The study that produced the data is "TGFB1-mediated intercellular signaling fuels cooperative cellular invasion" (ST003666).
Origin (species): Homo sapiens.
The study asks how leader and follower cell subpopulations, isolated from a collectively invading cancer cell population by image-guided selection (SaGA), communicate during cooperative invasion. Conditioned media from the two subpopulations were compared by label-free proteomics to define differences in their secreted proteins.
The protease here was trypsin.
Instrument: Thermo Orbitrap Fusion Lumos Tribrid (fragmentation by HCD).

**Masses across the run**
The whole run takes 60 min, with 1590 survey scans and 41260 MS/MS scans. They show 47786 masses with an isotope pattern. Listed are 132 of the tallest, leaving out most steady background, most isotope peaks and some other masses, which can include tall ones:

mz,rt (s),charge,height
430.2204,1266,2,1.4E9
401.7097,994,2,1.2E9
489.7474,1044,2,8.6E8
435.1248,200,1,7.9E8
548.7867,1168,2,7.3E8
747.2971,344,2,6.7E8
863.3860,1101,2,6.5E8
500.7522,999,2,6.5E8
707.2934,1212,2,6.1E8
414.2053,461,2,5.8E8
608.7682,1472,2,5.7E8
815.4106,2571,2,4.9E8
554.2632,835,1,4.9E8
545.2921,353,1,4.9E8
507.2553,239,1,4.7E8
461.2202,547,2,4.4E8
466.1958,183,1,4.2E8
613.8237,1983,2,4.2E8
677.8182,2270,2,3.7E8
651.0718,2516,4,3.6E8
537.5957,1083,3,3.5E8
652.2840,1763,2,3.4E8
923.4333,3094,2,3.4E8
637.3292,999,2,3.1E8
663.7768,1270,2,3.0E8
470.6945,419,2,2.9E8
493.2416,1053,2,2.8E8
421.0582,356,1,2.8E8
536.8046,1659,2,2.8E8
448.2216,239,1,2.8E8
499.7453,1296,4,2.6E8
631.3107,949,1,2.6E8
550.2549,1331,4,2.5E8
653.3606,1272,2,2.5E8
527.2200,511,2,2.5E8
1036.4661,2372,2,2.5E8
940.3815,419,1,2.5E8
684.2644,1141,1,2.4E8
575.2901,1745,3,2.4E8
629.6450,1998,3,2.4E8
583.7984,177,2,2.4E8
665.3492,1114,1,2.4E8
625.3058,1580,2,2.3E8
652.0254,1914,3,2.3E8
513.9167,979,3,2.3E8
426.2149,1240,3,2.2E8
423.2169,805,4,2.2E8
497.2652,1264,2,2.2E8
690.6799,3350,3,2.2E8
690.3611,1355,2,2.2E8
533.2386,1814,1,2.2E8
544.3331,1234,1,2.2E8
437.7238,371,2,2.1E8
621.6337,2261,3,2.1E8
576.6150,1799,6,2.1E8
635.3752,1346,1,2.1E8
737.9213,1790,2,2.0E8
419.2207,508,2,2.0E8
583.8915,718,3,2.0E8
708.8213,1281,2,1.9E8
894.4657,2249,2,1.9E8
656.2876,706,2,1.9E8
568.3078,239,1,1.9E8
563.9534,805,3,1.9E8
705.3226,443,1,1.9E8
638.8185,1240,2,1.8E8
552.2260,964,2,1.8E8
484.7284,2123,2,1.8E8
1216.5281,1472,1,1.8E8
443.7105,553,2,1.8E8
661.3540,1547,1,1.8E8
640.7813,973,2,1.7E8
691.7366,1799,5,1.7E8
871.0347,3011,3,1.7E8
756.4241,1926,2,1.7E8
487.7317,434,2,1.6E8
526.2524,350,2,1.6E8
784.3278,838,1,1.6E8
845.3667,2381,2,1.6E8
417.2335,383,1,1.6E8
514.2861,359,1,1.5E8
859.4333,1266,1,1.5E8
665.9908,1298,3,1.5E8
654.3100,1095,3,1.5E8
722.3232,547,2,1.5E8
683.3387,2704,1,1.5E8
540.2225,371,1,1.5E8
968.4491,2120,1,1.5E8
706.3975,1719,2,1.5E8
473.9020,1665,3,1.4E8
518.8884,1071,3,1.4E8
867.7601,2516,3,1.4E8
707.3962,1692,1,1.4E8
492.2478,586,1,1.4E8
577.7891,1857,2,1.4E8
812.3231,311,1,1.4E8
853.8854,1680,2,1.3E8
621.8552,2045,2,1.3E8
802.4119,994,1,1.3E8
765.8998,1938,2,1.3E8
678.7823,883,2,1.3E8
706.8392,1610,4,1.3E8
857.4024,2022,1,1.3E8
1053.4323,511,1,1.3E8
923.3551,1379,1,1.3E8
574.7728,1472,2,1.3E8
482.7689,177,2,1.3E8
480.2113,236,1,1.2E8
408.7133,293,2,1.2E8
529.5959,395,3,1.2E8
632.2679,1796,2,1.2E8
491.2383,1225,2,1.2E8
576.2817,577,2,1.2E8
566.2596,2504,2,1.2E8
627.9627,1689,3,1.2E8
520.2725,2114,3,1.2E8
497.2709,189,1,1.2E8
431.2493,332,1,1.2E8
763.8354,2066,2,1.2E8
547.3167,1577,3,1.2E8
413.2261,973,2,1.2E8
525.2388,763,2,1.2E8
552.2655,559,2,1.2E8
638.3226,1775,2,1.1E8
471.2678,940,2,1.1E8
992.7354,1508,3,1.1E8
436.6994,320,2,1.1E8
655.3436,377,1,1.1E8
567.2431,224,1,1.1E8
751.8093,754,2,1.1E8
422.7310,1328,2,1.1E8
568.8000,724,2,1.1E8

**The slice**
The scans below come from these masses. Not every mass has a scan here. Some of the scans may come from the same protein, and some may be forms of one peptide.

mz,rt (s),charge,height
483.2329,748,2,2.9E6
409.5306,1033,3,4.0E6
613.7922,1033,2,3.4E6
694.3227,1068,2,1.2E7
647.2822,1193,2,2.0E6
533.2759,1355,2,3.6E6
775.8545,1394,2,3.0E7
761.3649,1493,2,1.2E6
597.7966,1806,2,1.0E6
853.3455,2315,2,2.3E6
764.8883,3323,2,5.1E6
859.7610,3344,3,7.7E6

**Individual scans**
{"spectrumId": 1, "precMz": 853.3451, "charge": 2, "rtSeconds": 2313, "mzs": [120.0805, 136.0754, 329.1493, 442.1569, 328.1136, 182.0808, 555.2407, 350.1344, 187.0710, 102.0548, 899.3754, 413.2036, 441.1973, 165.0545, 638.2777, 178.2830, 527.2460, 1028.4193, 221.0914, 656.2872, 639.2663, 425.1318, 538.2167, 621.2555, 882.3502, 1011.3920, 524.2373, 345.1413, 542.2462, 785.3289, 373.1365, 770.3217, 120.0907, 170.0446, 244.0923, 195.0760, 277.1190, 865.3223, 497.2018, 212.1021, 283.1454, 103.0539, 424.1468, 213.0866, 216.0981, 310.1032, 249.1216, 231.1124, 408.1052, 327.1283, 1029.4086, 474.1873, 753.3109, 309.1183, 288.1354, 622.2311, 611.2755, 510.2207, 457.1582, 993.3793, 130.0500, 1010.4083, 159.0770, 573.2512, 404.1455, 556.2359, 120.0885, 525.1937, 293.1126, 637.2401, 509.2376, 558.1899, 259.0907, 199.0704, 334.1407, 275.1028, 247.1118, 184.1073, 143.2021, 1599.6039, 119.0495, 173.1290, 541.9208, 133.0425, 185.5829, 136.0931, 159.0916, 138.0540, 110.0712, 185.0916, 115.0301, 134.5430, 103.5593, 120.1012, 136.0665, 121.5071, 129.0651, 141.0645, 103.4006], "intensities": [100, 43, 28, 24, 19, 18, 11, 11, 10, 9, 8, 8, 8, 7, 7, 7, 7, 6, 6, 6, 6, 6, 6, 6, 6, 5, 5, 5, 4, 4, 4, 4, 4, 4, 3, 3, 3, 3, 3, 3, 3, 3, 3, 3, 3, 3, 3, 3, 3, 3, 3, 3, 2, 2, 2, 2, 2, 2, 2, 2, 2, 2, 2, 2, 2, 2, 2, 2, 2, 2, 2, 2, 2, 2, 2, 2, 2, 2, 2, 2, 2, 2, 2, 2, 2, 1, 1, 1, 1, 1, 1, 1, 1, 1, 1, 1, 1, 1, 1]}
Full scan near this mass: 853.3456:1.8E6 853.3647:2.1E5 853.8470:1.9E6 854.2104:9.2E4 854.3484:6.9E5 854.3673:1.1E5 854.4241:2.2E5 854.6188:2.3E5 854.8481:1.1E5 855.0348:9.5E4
Likeliest peptide: NPDDITNEEYGEFY (confidence 99%)
Interpreted peaks:
102.0548	immonium E
120.0805	immonium F
136.0754	immonium Y
159.0770	GE-28 internal
182.0808	y1
184.1073	a2
185.0916	PD-28 internal
187.0710	GE internal
195.0760	b2-17
212.1021	b2
213.0866	PD internal
216.0981	TN internal
221.0914	YG internal
244.0923	NE internal
249.1216	EF-28 internal
259.0907	EE internal
275.1028	EY-18 internal
277.1190	EF internal
293.1126	EY internal
309.1183	b3-18
310.1032	b3-17
327.1283	b3
328.1136	PDD internal
329.1493	y2
334.1407	GEF internal
345.1413	TNE internal
350.1344	EYG internal
373.1365	NEE internal
424.1468	b4-18
425.1318	b4-17
441.1973	PDDI internal
442.1569	b4
497.2018	y4-18
527.2460	a5
538.2167	b5-17
542.2462	PDDIT internal
555.2407	b5
638.2777	b6-18
639.2663	b6-17
656.2872	b6
753.3109	b7-17
770.3217	b7
882.3502	b8-17
899.3754	b8
1010.4083	b9-18
1011.3920	b9-17
1028.4193	b9

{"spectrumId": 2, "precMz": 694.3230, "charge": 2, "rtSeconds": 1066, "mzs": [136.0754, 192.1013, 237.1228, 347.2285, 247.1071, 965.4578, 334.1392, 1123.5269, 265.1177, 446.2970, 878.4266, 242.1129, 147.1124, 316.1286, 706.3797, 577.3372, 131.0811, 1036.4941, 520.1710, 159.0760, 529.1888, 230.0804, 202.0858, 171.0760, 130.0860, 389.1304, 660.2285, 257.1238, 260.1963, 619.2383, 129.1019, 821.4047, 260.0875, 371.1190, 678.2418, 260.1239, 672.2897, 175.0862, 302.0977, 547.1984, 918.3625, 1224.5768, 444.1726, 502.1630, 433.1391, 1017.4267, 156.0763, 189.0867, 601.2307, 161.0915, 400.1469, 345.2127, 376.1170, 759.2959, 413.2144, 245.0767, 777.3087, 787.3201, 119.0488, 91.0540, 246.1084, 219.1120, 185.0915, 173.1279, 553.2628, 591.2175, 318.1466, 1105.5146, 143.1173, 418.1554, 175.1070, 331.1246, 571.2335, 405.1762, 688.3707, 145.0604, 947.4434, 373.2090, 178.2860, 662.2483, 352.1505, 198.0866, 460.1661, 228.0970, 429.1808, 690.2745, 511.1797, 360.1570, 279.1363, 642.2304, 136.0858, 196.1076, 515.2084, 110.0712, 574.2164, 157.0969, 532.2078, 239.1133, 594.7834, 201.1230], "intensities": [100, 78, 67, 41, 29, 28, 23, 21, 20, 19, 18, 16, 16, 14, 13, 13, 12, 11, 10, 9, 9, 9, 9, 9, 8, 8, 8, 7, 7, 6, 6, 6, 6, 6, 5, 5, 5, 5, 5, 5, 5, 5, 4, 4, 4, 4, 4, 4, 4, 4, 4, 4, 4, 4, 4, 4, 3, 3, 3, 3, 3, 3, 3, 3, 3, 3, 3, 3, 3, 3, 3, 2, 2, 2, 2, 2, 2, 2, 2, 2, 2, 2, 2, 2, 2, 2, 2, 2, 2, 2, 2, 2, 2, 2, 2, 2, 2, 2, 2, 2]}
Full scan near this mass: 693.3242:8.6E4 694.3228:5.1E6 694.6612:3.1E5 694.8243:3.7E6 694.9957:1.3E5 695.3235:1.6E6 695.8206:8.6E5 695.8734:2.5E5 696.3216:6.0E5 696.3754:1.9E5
Likeliest peptide: YTSASGDEMVSLK (confidence 99%)
Interpreted peaks:
129.1019	y1-18
130.0860	y1-17
131.0811	SA-28 internal
136.0754	immonium Y
145.0604	SG internal
147.1124	y1
159.0760	SA internal
161.0915	TS-28 internal
171.0760	TS-18 internal
173.1279	SL-28 internal
189.0867	TS internal
201.1230	SL internal
228.0970	SAS-18 internal
237.1228	a2
242.1129	TSA-18 internal
245.0767	DE internal
246.1084	SAS internal
247.1071	b2-18
260.0875	SGD internal
260.1239	TSA internal
260.1963	y2
265.1177	b2
302.0977	GDE internal
318.1466	MVS internal
331.1246	ASGD internal
334.1392	b3-18
347.2285	y3
352.1505	b3
360.1570	EMV internal
376.1170	DEM internal
389.1304	SGDE internal
405.1762	b4-18
433.1391	GDEM internal
446.2970	y4
553.2628	y11-18^2
577.3372	y5
688.3707	y6-18
706.3797	y6
821.4047	y7
878.4266	y8
947.4434	y9-18
965.4578	y9
1036.4941	y10
1105.5146	y11-18
1123.5269	y11
1224.5768	y12

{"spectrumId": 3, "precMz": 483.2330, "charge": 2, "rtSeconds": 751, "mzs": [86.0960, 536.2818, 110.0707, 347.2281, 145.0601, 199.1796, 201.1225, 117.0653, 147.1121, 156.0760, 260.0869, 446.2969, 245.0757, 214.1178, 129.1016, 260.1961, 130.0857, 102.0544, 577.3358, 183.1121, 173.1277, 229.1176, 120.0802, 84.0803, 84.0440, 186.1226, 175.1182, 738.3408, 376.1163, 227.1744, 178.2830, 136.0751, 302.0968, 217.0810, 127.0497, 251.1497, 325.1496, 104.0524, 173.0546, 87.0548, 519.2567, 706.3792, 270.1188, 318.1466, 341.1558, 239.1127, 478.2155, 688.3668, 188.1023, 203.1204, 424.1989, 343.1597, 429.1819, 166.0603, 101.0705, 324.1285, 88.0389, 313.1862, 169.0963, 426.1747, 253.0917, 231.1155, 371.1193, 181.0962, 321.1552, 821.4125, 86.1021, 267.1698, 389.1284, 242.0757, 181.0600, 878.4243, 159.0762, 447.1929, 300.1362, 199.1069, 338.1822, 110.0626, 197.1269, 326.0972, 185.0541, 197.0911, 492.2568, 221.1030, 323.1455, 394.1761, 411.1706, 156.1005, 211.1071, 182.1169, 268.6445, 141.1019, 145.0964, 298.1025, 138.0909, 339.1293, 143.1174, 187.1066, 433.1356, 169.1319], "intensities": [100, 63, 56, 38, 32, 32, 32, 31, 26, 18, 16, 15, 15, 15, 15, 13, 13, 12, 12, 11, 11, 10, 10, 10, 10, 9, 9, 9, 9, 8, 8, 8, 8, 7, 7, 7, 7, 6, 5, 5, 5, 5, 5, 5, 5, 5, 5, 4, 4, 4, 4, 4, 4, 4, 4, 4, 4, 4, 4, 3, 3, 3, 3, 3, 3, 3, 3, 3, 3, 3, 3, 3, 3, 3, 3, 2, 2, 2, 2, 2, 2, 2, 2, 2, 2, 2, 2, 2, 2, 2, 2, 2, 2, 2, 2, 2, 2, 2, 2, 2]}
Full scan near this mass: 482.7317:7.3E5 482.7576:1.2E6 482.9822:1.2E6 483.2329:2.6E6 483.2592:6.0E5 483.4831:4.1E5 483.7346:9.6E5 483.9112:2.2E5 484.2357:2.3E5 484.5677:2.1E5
Against scan 2, the neutral mass is about 422.18 Da lighter. Shared peaks include that scan's y1, y2, y3, y4, y5, y6, y7 and y8.
Likeliest peptide: SGDEMVSLK (confidence 99%)
Interpreted peaks:
84.0440	immonium E-18
84.0803	immonium K-17
86.0960	immonium L/I
88.0389	immonium D
102.0544	immonium E
104.0524	immonium M
117.0653	a2
127.0497	b2-18
129.1016	y1-18
130.0857	y1-17
145.0601	b2
147.1121	y1
242.0757	b3-18
260.0869	b3
260.1961	y2
300.1362	MVS-18 internal
302.0968	GDE internal
318.1466	MVS internal
347.2281	y3
371.1193	b4-18
376.1163	DEM internal
389.1284	b4
433.1356	GDEM internal
446.2969	y4
447.1929	EMVS internal
577.3358	y5
688.3668	y6-18
706.3792	y6
821.4125	y7
878.4243	y8

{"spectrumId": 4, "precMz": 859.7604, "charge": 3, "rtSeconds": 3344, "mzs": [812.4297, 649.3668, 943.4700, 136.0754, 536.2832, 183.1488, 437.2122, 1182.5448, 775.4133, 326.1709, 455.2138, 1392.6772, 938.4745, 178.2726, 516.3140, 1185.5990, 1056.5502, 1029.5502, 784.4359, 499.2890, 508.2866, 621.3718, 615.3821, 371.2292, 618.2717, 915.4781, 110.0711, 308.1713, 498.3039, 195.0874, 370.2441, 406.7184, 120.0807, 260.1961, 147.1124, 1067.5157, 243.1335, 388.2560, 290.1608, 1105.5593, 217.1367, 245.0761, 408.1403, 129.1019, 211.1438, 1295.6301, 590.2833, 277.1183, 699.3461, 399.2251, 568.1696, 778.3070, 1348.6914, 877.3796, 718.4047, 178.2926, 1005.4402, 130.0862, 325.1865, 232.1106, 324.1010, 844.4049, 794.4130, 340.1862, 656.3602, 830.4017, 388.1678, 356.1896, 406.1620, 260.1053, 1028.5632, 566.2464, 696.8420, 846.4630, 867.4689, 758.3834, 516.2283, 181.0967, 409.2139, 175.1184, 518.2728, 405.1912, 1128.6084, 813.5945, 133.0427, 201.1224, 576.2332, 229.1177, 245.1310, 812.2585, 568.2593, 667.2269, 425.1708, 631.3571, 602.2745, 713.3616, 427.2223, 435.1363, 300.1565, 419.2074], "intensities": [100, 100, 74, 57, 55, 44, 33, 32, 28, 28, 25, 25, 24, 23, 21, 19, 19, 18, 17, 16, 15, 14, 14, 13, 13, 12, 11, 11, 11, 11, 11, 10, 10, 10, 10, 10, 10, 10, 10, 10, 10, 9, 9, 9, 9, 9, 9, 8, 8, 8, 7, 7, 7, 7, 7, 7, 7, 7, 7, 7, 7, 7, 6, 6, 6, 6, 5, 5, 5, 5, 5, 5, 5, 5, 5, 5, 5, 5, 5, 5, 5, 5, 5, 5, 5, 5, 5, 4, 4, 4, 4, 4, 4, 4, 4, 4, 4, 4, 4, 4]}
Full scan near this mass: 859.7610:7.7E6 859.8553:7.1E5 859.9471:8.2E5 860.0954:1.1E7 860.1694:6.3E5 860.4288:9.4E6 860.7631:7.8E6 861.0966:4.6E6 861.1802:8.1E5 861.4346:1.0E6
Likeliest peptide: HGLEVIYMIEPIDEYC[+57.0215]VQQLK (confidence 99%)
Interpreted peaks:
110.0711	immonium H
129.1019	y1-18
130.0862	y1-17
133.0427	immonium C(cam)
136.0754	immonium Y
147.1124	y1
183.1488	PI-28 internal
195.0874	b2
201.1224	EV-28 internal
211.1438	PI internal
217.1367	MI-28 internal
229.1177	EV internal
232.1106	C[+57.0215]V-28 internal
243.1335	LE internal
245.0761	DE internal
245.1310	MI internal
260.1053	C[+57.0215]V internal
260.1961	y2
290.1608	b3-18
300.1565	GLE internal
308.1713	b3
324.1010	YC[+57.0215] internal
325.1865	b6^2
326.1709	PID internal
340.1862	IEP internal
356.1896	VQQ internal
370.2441	y3-18
371.2292	y3-17
388.1678	C[+57.0215]VQ internal
388.2560	y3
399.2251	GLEV internal
406.7184	b7^2
408.1403	DEY internal
419.2074	b4-18
437.2122	b4
455.2138	EPID internal
498.3039	y4-18
499.2890	y4-17
508.2866	a5
516.3140	y4
518.2728	b5-18
536.2832	b5
568.1696	DEYC[+57.0215] internal
615.3821	y5
618.2717	PIDEY internal
621.3718	a6
631.3571	b6-18
649.3668	b6
696.8420	y11^2
758.3834	y6-17
775.4133	y6
778.3070	PIDEYC[+57.0215] internal
784.4359	a7
794.4130	b7-18
812.4297	b7
915.4781	a8
938.4745	y7
943.4700	b8
1028.5632	a9
1056.5502	b9
1067.5157	y8
1182.5448	y9
1185.5990	b10
1295.6301	y10
1392.6772	y11

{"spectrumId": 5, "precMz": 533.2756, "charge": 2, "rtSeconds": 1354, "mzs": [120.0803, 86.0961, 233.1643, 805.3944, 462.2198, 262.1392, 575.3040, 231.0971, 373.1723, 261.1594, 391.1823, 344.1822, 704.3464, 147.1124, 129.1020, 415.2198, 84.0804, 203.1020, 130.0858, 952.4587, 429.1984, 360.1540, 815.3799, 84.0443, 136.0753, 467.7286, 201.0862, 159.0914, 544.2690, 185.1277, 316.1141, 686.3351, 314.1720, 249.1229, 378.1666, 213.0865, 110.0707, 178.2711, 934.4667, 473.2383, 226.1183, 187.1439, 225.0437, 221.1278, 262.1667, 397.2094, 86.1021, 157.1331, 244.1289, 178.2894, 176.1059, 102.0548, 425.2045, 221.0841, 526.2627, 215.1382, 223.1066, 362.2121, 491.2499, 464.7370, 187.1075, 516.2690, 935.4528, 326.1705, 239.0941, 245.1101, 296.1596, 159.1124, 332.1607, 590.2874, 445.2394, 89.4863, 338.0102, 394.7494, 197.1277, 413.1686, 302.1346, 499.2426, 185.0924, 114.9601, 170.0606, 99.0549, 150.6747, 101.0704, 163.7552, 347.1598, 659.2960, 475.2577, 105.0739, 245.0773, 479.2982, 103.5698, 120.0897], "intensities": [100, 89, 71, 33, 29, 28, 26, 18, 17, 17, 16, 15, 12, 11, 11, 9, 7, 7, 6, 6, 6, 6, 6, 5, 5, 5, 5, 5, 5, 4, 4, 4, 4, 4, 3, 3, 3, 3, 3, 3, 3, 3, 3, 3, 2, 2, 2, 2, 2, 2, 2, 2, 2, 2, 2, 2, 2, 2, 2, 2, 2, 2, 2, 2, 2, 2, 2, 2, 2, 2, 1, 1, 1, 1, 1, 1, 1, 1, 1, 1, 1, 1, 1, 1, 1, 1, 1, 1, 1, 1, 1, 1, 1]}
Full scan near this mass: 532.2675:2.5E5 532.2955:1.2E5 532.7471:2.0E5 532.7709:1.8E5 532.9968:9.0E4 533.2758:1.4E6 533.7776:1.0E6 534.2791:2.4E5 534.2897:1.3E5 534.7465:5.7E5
Likeliest peptide: LFTELAEDK (confidence 99%)
Interpreted peaks:
84.0443	immonium E-18
84.0804	immonium K-17
86.0961	immonium L/I
102.0548	immonium E
120.0803	immonium F
129.1020	y1-18
130.0858	y1-17
147.1124	y1
157.1331	LA-28 internal
185.1277	LA internal
201.0862	AE internal
203.1020	TE-28 internal
213.0865	TE-18 internal
221.1278	FT-28 internal
231.0971	TE internal
233.1643	a2
244.1289	y2-18
245.0773	ED internal
245.1101	y2-17
249.1229	FT internal
261.1594	b2
262.1392	y2
296.1596	ELA-18 internal
314.1720	ELA internal
316.1141	AED internal
326.1705	TEL-18 internal
344.1822	TEL internal
360.1540	FTE-18 internal
373.1723	y3-18
378.1666	FTE internal
391.1823	y3
415.2198	TELA internal
429.1984	LAED internal
462.2198	y4
467.7286	y8-18^2
473.2383	b4-18
491.2499	b4
575.3040	y5
686.3351	y6-18
704.3464	y6
805.3944	y7
952.4587	y8

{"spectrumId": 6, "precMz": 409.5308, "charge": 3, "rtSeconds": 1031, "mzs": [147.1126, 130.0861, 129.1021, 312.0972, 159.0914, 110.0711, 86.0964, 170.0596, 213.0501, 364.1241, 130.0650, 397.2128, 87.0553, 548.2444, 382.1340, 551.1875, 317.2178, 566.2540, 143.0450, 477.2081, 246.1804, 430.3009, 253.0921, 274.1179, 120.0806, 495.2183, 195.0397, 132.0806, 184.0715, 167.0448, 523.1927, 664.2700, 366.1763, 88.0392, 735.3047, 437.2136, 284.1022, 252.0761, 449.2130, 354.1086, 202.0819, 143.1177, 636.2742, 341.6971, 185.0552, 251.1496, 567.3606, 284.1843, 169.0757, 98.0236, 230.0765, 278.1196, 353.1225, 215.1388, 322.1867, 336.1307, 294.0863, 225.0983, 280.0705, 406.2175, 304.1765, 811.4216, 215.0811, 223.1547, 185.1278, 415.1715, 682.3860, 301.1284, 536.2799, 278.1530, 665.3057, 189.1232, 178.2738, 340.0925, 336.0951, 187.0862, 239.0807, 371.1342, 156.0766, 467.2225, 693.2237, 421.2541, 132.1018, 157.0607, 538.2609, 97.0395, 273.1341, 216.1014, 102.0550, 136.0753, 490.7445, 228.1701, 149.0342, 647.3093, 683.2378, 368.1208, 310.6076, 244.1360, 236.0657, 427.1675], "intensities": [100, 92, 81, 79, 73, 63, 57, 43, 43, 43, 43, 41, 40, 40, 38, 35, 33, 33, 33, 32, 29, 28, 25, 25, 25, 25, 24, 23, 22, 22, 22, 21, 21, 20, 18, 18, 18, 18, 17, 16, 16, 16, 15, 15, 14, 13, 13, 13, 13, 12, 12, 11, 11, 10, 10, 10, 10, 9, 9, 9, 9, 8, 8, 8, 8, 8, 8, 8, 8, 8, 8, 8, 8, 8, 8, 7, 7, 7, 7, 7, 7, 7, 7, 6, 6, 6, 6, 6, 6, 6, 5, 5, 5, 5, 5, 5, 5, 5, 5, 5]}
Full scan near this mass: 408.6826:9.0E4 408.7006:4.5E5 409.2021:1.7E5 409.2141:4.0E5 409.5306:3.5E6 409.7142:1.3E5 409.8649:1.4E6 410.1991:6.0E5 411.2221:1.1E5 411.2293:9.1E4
Likeliest peptide: NDWEDHLAVK (confidence 99%)
Interpreted peaks:
86.0964	immonium L/I
87.0553	a1
88.0392	immonium D
102.0550	immonium E
110.0711	immonium H
129.1021	y1-18
130.0861	y1-17
147.1126	y1
159.0914	immonium W
202.0819	a2
213.0501	b2-17
228.1701	y2-18
230.0765	b2
246.1804	y2
284.1843	y5^2
317.2178	y3
322.1867	HLA internal
341.6971	y6^2
364.1241	EDH-18 internal
366.1763	DHL internal
382.1340	EDH internal
397.2128	y7-18^2
406.2175	y7^2
421.2541	HLAV internal
430.3009	y4
437.2136	DHLA internal
490.7445	y8-17^2
495.2183	EDHL internal
567.3606	y5
682.3860	y6
811.4216	y7

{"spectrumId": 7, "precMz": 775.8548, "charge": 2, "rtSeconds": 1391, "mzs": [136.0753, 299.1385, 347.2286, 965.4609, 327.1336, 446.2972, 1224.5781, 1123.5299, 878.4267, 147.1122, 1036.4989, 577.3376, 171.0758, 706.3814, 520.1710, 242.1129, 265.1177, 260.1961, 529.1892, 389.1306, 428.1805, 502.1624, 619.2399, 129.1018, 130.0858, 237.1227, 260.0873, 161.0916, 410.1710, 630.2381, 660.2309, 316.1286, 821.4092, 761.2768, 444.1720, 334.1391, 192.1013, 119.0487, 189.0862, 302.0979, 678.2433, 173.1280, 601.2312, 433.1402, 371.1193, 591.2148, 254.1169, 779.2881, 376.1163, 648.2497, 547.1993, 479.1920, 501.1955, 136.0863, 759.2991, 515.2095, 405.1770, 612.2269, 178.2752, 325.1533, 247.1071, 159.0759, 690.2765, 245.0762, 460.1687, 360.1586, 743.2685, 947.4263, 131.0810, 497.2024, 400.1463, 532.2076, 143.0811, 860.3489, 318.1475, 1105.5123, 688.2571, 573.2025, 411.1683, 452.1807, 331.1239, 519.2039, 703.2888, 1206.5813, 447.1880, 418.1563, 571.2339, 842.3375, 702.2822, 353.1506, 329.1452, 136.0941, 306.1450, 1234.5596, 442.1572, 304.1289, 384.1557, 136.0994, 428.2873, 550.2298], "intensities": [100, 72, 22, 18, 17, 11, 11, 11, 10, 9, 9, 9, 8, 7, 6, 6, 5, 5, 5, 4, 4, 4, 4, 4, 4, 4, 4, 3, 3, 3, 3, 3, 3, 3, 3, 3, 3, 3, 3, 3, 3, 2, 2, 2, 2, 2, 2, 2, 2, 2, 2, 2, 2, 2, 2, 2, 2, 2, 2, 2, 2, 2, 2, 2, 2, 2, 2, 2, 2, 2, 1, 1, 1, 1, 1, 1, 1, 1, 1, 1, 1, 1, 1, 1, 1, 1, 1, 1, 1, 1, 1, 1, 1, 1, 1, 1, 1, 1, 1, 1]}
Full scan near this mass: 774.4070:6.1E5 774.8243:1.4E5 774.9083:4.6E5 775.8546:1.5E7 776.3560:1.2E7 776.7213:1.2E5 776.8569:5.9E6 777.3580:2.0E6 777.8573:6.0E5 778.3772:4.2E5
Compared with scan 2, the neutral mass is about 163.06 Da heavier. Shared peaks include that scan's y5, y6, y7, y8, y9, y10, y11 and y12. Shifted by that mass: that scan's b2 to 428.1805 (b3 here), b3 to 515.2095 (b4 here).
Likeliest peptide: YYTSASGDEMVSLK (confidence 99%)
Interpreted peaks:
129.1018	y1-18
130.0858	y1-17
131.0810	SA-28 internal
136.0753	immonium Y
147.1122	y1
159.0759	SA internal
161.0916	TS-28 internal
171.0758	TS-18 internal
189.0862	TS internal
237.1227	YT-28 internal
245.0762	DE internal
247.1071	YT-18 internal
260.0873	SGD internal
260.1961	y2
265.1177	YT internal
299.1385	a2
302.0979	GDE internal
318.1475	MVS internal
327.1336	b2
331.1239	ASGD internal
347.2286	y3
360.1586	EMV internal
376.1163	DEM internal
389.1306	SGDE internal
410.1710	b3-18
428.1805	b3
428.2873	y4-18
433.1402	GDEM internal
446.2972	y4
447.1880	EMVS internal
497.2024	b4-18
515.2095	b4
577.3376	y5
706.3814	y6
821.4092	y7
878.4267	y8
965.4609	y9
1036.4989	y10
1105.5123	y11-18
1123.5299	y11
1224.5781	y12

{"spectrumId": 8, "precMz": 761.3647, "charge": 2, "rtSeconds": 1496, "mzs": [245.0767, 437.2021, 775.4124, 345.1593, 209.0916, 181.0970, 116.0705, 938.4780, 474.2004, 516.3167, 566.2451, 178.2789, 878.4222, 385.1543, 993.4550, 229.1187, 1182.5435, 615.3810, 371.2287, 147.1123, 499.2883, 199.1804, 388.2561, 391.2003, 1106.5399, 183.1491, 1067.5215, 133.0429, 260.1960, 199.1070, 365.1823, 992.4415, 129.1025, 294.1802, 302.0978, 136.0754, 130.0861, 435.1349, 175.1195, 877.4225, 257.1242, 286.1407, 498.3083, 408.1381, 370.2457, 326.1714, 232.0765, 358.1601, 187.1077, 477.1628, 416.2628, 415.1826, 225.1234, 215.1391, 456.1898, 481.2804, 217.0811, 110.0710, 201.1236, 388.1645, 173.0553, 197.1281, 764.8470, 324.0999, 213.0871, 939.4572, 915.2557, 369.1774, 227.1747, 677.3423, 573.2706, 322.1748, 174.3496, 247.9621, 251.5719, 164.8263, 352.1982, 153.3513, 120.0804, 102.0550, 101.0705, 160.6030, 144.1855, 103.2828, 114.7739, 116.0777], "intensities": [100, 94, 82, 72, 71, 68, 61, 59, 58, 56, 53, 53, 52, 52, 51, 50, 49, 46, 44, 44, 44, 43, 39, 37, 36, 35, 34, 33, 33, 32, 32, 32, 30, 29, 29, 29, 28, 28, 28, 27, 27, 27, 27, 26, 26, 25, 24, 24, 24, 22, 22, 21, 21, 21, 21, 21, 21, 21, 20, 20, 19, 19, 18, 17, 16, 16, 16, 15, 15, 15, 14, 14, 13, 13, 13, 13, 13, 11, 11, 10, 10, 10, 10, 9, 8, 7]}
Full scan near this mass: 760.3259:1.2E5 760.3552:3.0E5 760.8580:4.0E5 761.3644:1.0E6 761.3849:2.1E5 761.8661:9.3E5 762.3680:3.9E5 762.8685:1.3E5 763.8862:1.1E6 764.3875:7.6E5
Compared with scan 4, this peptide measures about 1055.54 Da lighter. Shared peaks include that scan's y2, y3, y4, y5, y6, y7, y8 and y9.
Likeliest peptide: EPIDEYC[+57.0215]VQQLK (confidence 99%)
Interpreted peaks:
101.0705	immonium Q
102.0550	a1
129.1025	y1-18
130.0861	y1-17
133.0429	immonium C(cam)
136.0754	immonium Y
147.1123	y1
199.1070	a2
209.0916	b2-18
260.1960	y2
322.1748	b3-18
326.1714	PID internal
358.1601	IDE internal
370.2457	y3-18
371.2287	y3-17
388.1645	C[+57.0215]VQ internal
388.2561	y3
408.1381	DEY internal
437.2021	b4-18
499.2883	y4-17
516.3167	y4
566.2451	b5-18
615.3810	y5
775.4124	y6
938.4780	y7
1067.5215	y8
1182.5435	y9

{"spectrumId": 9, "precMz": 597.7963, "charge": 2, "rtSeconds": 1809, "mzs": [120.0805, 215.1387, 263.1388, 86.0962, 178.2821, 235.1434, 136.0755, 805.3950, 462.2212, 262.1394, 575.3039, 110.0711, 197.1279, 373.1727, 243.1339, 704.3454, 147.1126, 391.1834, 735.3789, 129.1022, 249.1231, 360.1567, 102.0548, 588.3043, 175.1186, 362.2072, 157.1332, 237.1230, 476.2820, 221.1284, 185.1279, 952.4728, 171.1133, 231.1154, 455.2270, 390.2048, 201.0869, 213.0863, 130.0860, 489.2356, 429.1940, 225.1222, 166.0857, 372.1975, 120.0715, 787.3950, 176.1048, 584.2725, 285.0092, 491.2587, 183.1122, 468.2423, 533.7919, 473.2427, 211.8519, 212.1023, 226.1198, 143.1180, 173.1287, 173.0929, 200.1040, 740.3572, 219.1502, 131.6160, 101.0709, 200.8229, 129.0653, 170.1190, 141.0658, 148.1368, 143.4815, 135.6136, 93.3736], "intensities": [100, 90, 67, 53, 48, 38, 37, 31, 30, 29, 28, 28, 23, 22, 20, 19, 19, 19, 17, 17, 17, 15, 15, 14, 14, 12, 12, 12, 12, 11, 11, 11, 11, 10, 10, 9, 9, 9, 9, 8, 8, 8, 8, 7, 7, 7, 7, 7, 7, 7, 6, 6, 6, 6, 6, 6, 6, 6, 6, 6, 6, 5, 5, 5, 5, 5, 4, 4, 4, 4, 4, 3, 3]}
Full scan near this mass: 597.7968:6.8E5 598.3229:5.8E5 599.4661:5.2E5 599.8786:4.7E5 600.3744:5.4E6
Compared with scan 5, the neutral mass is about 129.04 Da heavier. Shared peaks include that scan's y1, y2, y3, y4, y5, y6, y7 and y8. Moved by the same mass: that scan's b2 to 390.2048 (b3 here).
Likeliest peptide: ELFTELAEDK (confidence 99%)
Interpreted peaks:
86.0962	immonium L/I
102.0548	a1
120.0805	immonium F
129.1022	y1-18
130.0860	y1-17
147.1126	y1
157.1332	LA-28 internal
173.0929	AE-28 internal
185.1279	LA internal
201.0869	AE internal
215.1387	a2
221.1284	FT-28 internal
225.1222	b2-18
231.1154	FT-18 internal
243.1339	b2
249.1231	FT internal
262.1394	y2
362.2072	a3
372.1975	b3-18
373.1727	y3-18
390.2048	b3
391.1834	y3
462.2212	y4
473.2427	b4-18
491.2587	b4
575.3039	y5
704.3454	y6
787.3950	y7-18
805.3950	y7
952.4728	y8

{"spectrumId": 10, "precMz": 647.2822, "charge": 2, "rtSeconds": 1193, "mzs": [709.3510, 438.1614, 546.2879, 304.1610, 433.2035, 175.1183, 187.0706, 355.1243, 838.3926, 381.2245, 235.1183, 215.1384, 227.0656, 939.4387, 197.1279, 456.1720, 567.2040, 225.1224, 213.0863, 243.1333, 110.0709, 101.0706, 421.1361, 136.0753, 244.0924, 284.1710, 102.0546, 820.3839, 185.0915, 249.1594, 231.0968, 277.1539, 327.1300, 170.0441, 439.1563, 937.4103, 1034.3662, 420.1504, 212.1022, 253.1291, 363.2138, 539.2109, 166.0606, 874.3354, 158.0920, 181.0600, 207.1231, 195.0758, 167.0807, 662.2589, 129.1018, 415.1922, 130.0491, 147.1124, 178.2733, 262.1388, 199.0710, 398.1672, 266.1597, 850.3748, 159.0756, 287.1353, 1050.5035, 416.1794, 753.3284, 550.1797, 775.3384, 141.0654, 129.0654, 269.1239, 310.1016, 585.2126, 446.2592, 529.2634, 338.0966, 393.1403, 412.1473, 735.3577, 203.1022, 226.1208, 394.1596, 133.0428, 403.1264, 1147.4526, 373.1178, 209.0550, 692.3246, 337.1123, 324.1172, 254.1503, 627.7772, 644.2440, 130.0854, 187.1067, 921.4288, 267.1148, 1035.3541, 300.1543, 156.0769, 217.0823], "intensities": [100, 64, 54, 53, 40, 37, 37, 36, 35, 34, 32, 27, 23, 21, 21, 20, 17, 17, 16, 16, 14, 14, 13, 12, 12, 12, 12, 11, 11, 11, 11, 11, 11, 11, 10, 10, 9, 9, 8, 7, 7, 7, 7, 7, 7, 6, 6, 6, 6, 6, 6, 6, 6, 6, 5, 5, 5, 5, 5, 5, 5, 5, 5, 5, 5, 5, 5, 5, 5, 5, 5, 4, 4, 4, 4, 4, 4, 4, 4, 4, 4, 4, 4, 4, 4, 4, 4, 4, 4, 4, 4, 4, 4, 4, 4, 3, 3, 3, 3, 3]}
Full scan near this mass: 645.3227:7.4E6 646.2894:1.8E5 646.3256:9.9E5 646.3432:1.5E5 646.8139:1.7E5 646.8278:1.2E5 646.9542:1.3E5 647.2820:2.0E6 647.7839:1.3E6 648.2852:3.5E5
Likeliest peptide: ED[-18.0106]QTEYLEER (confidence 80%); or E[-18.0106]DQTEYLEER (confidence 10%)
Interpreted peaks (top candidate):
101.0706	immonium Q
102.0546	a1
136.0753	immonium Y
158.0920	y1-17
175.1183	y1
199.0710	a2
203.1022	TE-28 internal
209.0550	b2-18
213.0863	TE-18 internal
215.1384	LE-28 internal
225.1224	LE-18 internal
227.0656	b2
231.0968	TE internal
243.1333	LE internal
249.1594	YL-28 internal
277.1539	YL internal
287.1353	y2-17
304.1610	y2
327.1300	a3
337.1123	b3-18
338.0966	b3-17
355.1243	b3
394.1596	TEY internal
415.1922	y3-18
416.1794	y3-17
433.2035	y3
438.1614	b4-18
456.1720	b4
529.2634	y4-17
546.2879	y4
567.2040	b5-18
585.2126	b5
692.3246	y5-17
709.3510	y5
820.3839	y6-18
838.3926	y6
921.4288	y7-18
939.4387	y7

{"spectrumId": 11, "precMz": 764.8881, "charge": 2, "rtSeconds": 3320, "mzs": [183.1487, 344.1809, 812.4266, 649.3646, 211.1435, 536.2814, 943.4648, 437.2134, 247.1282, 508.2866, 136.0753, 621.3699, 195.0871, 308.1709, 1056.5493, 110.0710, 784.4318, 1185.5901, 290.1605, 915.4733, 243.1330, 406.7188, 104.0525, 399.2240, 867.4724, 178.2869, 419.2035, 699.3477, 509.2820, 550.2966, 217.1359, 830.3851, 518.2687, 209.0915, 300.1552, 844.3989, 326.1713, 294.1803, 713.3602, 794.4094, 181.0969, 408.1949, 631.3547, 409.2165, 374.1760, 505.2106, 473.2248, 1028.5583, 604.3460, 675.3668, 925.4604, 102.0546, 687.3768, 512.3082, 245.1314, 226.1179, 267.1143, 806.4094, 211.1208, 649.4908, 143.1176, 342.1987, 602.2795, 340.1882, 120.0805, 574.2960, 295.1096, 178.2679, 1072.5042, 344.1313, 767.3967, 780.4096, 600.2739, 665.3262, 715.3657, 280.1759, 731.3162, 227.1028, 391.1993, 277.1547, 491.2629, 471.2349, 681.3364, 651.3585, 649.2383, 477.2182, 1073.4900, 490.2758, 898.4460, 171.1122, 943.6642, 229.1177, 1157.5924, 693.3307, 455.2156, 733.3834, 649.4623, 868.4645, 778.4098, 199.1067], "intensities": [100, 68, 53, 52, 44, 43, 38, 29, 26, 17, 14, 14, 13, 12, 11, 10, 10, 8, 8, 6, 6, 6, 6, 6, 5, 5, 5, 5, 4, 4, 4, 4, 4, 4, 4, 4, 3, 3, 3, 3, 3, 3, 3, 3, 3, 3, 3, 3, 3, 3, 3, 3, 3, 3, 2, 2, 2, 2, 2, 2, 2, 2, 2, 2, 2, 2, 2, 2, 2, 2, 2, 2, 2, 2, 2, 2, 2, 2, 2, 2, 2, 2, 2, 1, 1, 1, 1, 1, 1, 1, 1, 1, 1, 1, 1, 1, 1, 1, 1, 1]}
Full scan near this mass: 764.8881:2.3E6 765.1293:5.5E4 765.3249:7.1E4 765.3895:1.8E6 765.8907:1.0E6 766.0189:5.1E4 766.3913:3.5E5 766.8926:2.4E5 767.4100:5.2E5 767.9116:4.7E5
Compared with scan 4, the neutral mass is about 1048.50 Da lighter. The peaks in common include that scan's b4, b5, b6, b7, b7^2, b8, b9 and b10. Moved by the same mass: that scan's y10 to 247.1282 (y2 here), y11 to 344.1809 (y3 here).
Likeliest peptide: HGLEVIYMIEPID (confidence 99%)
Interpreted peaks:
102.0546	immonium E
104.0525	immonium M
110.0710	immonium H
136.0753	immonium Y
143.1176	GL-28 internal
171.1122	GL internal
183.1487	PI-28 internal
195.0871	b2
199.1067	EP-28 internal
209.0915	EP-18 internal
211.1435	PI internal
217.1359	MI-28 internal
227.1028	EP internal
229.1177	y2-18
243.1330	LE internal
245.1314	MI internal
247.1282	y2
267.1143	YM-28 internal
277.1547	IY internal
280.1759	a3
290.1605	b3-18
295.1096	YM internal
300.1552	GLE internal
308.1709	b3
326.1713	y3-18
340.1882	IEP internal
342.1987	LEV internal
344.1809	y3
374.1760	MIE internal
399.2240	GLEV internal
406.7188	b7^2
408.1949	IYM internal
409.2165	a4
419.2035	b4-18
437.2134	b4
455.2156	y4-18
473.2248	y4
508.2866	a5
518.2687	b5-18
536.2814	b5
621.3699	a6
631.3547	b6-18
649.3646	b6
784.4318	a7
812.4266	b7
915.4733	a8
925.4604	b8-18
943.4648	b8
1028.5583	a9
1056.5493	b9
1157.5924	a10
1185.5901	b10

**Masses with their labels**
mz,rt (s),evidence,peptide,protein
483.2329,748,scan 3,SGDEMVSLK,HSP90AA1
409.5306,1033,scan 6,NDWEDHLAVK,HSP90AA1 (or a close relative)
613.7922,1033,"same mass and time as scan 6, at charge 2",NDWEDHLAVK,HSP90AA1 (or a close relative)
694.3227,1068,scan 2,YTSASGDEMVSLK,HSP90AA1
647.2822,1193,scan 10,ED[-18.0106]QTEYLEER (site uncertain),HSP90AA1 (or a close relative)
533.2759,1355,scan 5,LFTELAEDK,HSP90AA1
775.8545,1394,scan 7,YYTSASGDEMVSLK,HSP90AA1
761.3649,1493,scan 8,EPIDEYC[+57.0215]VQQLK,HSP90AA1 (or a close relative)
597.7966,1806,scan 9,ELFTELAEDK,HSP90AA1
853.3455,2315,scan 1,NPDDITNEEYGEFY,HSP90AA1
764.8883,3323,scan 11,HGLEVIYMIEPID,HSP90AA1
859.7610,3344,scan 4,HGLEVIYMIEPIDEYC[+57.0215]VQQLK,HSP90AA1

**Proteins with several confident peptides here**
- Scans 1, 2, 3, 4, 5, 6, 7, 8, 9, 10 and 11: 11 peptides of Heat shock protein HSP 90-alpha (HSP90AA1, P07900). These scans cover residues 192-201, 300-313, 318-327, 422-431, 465-478 and 514-534 of its 732 residues. 3 of the peptides could also come from a close relative.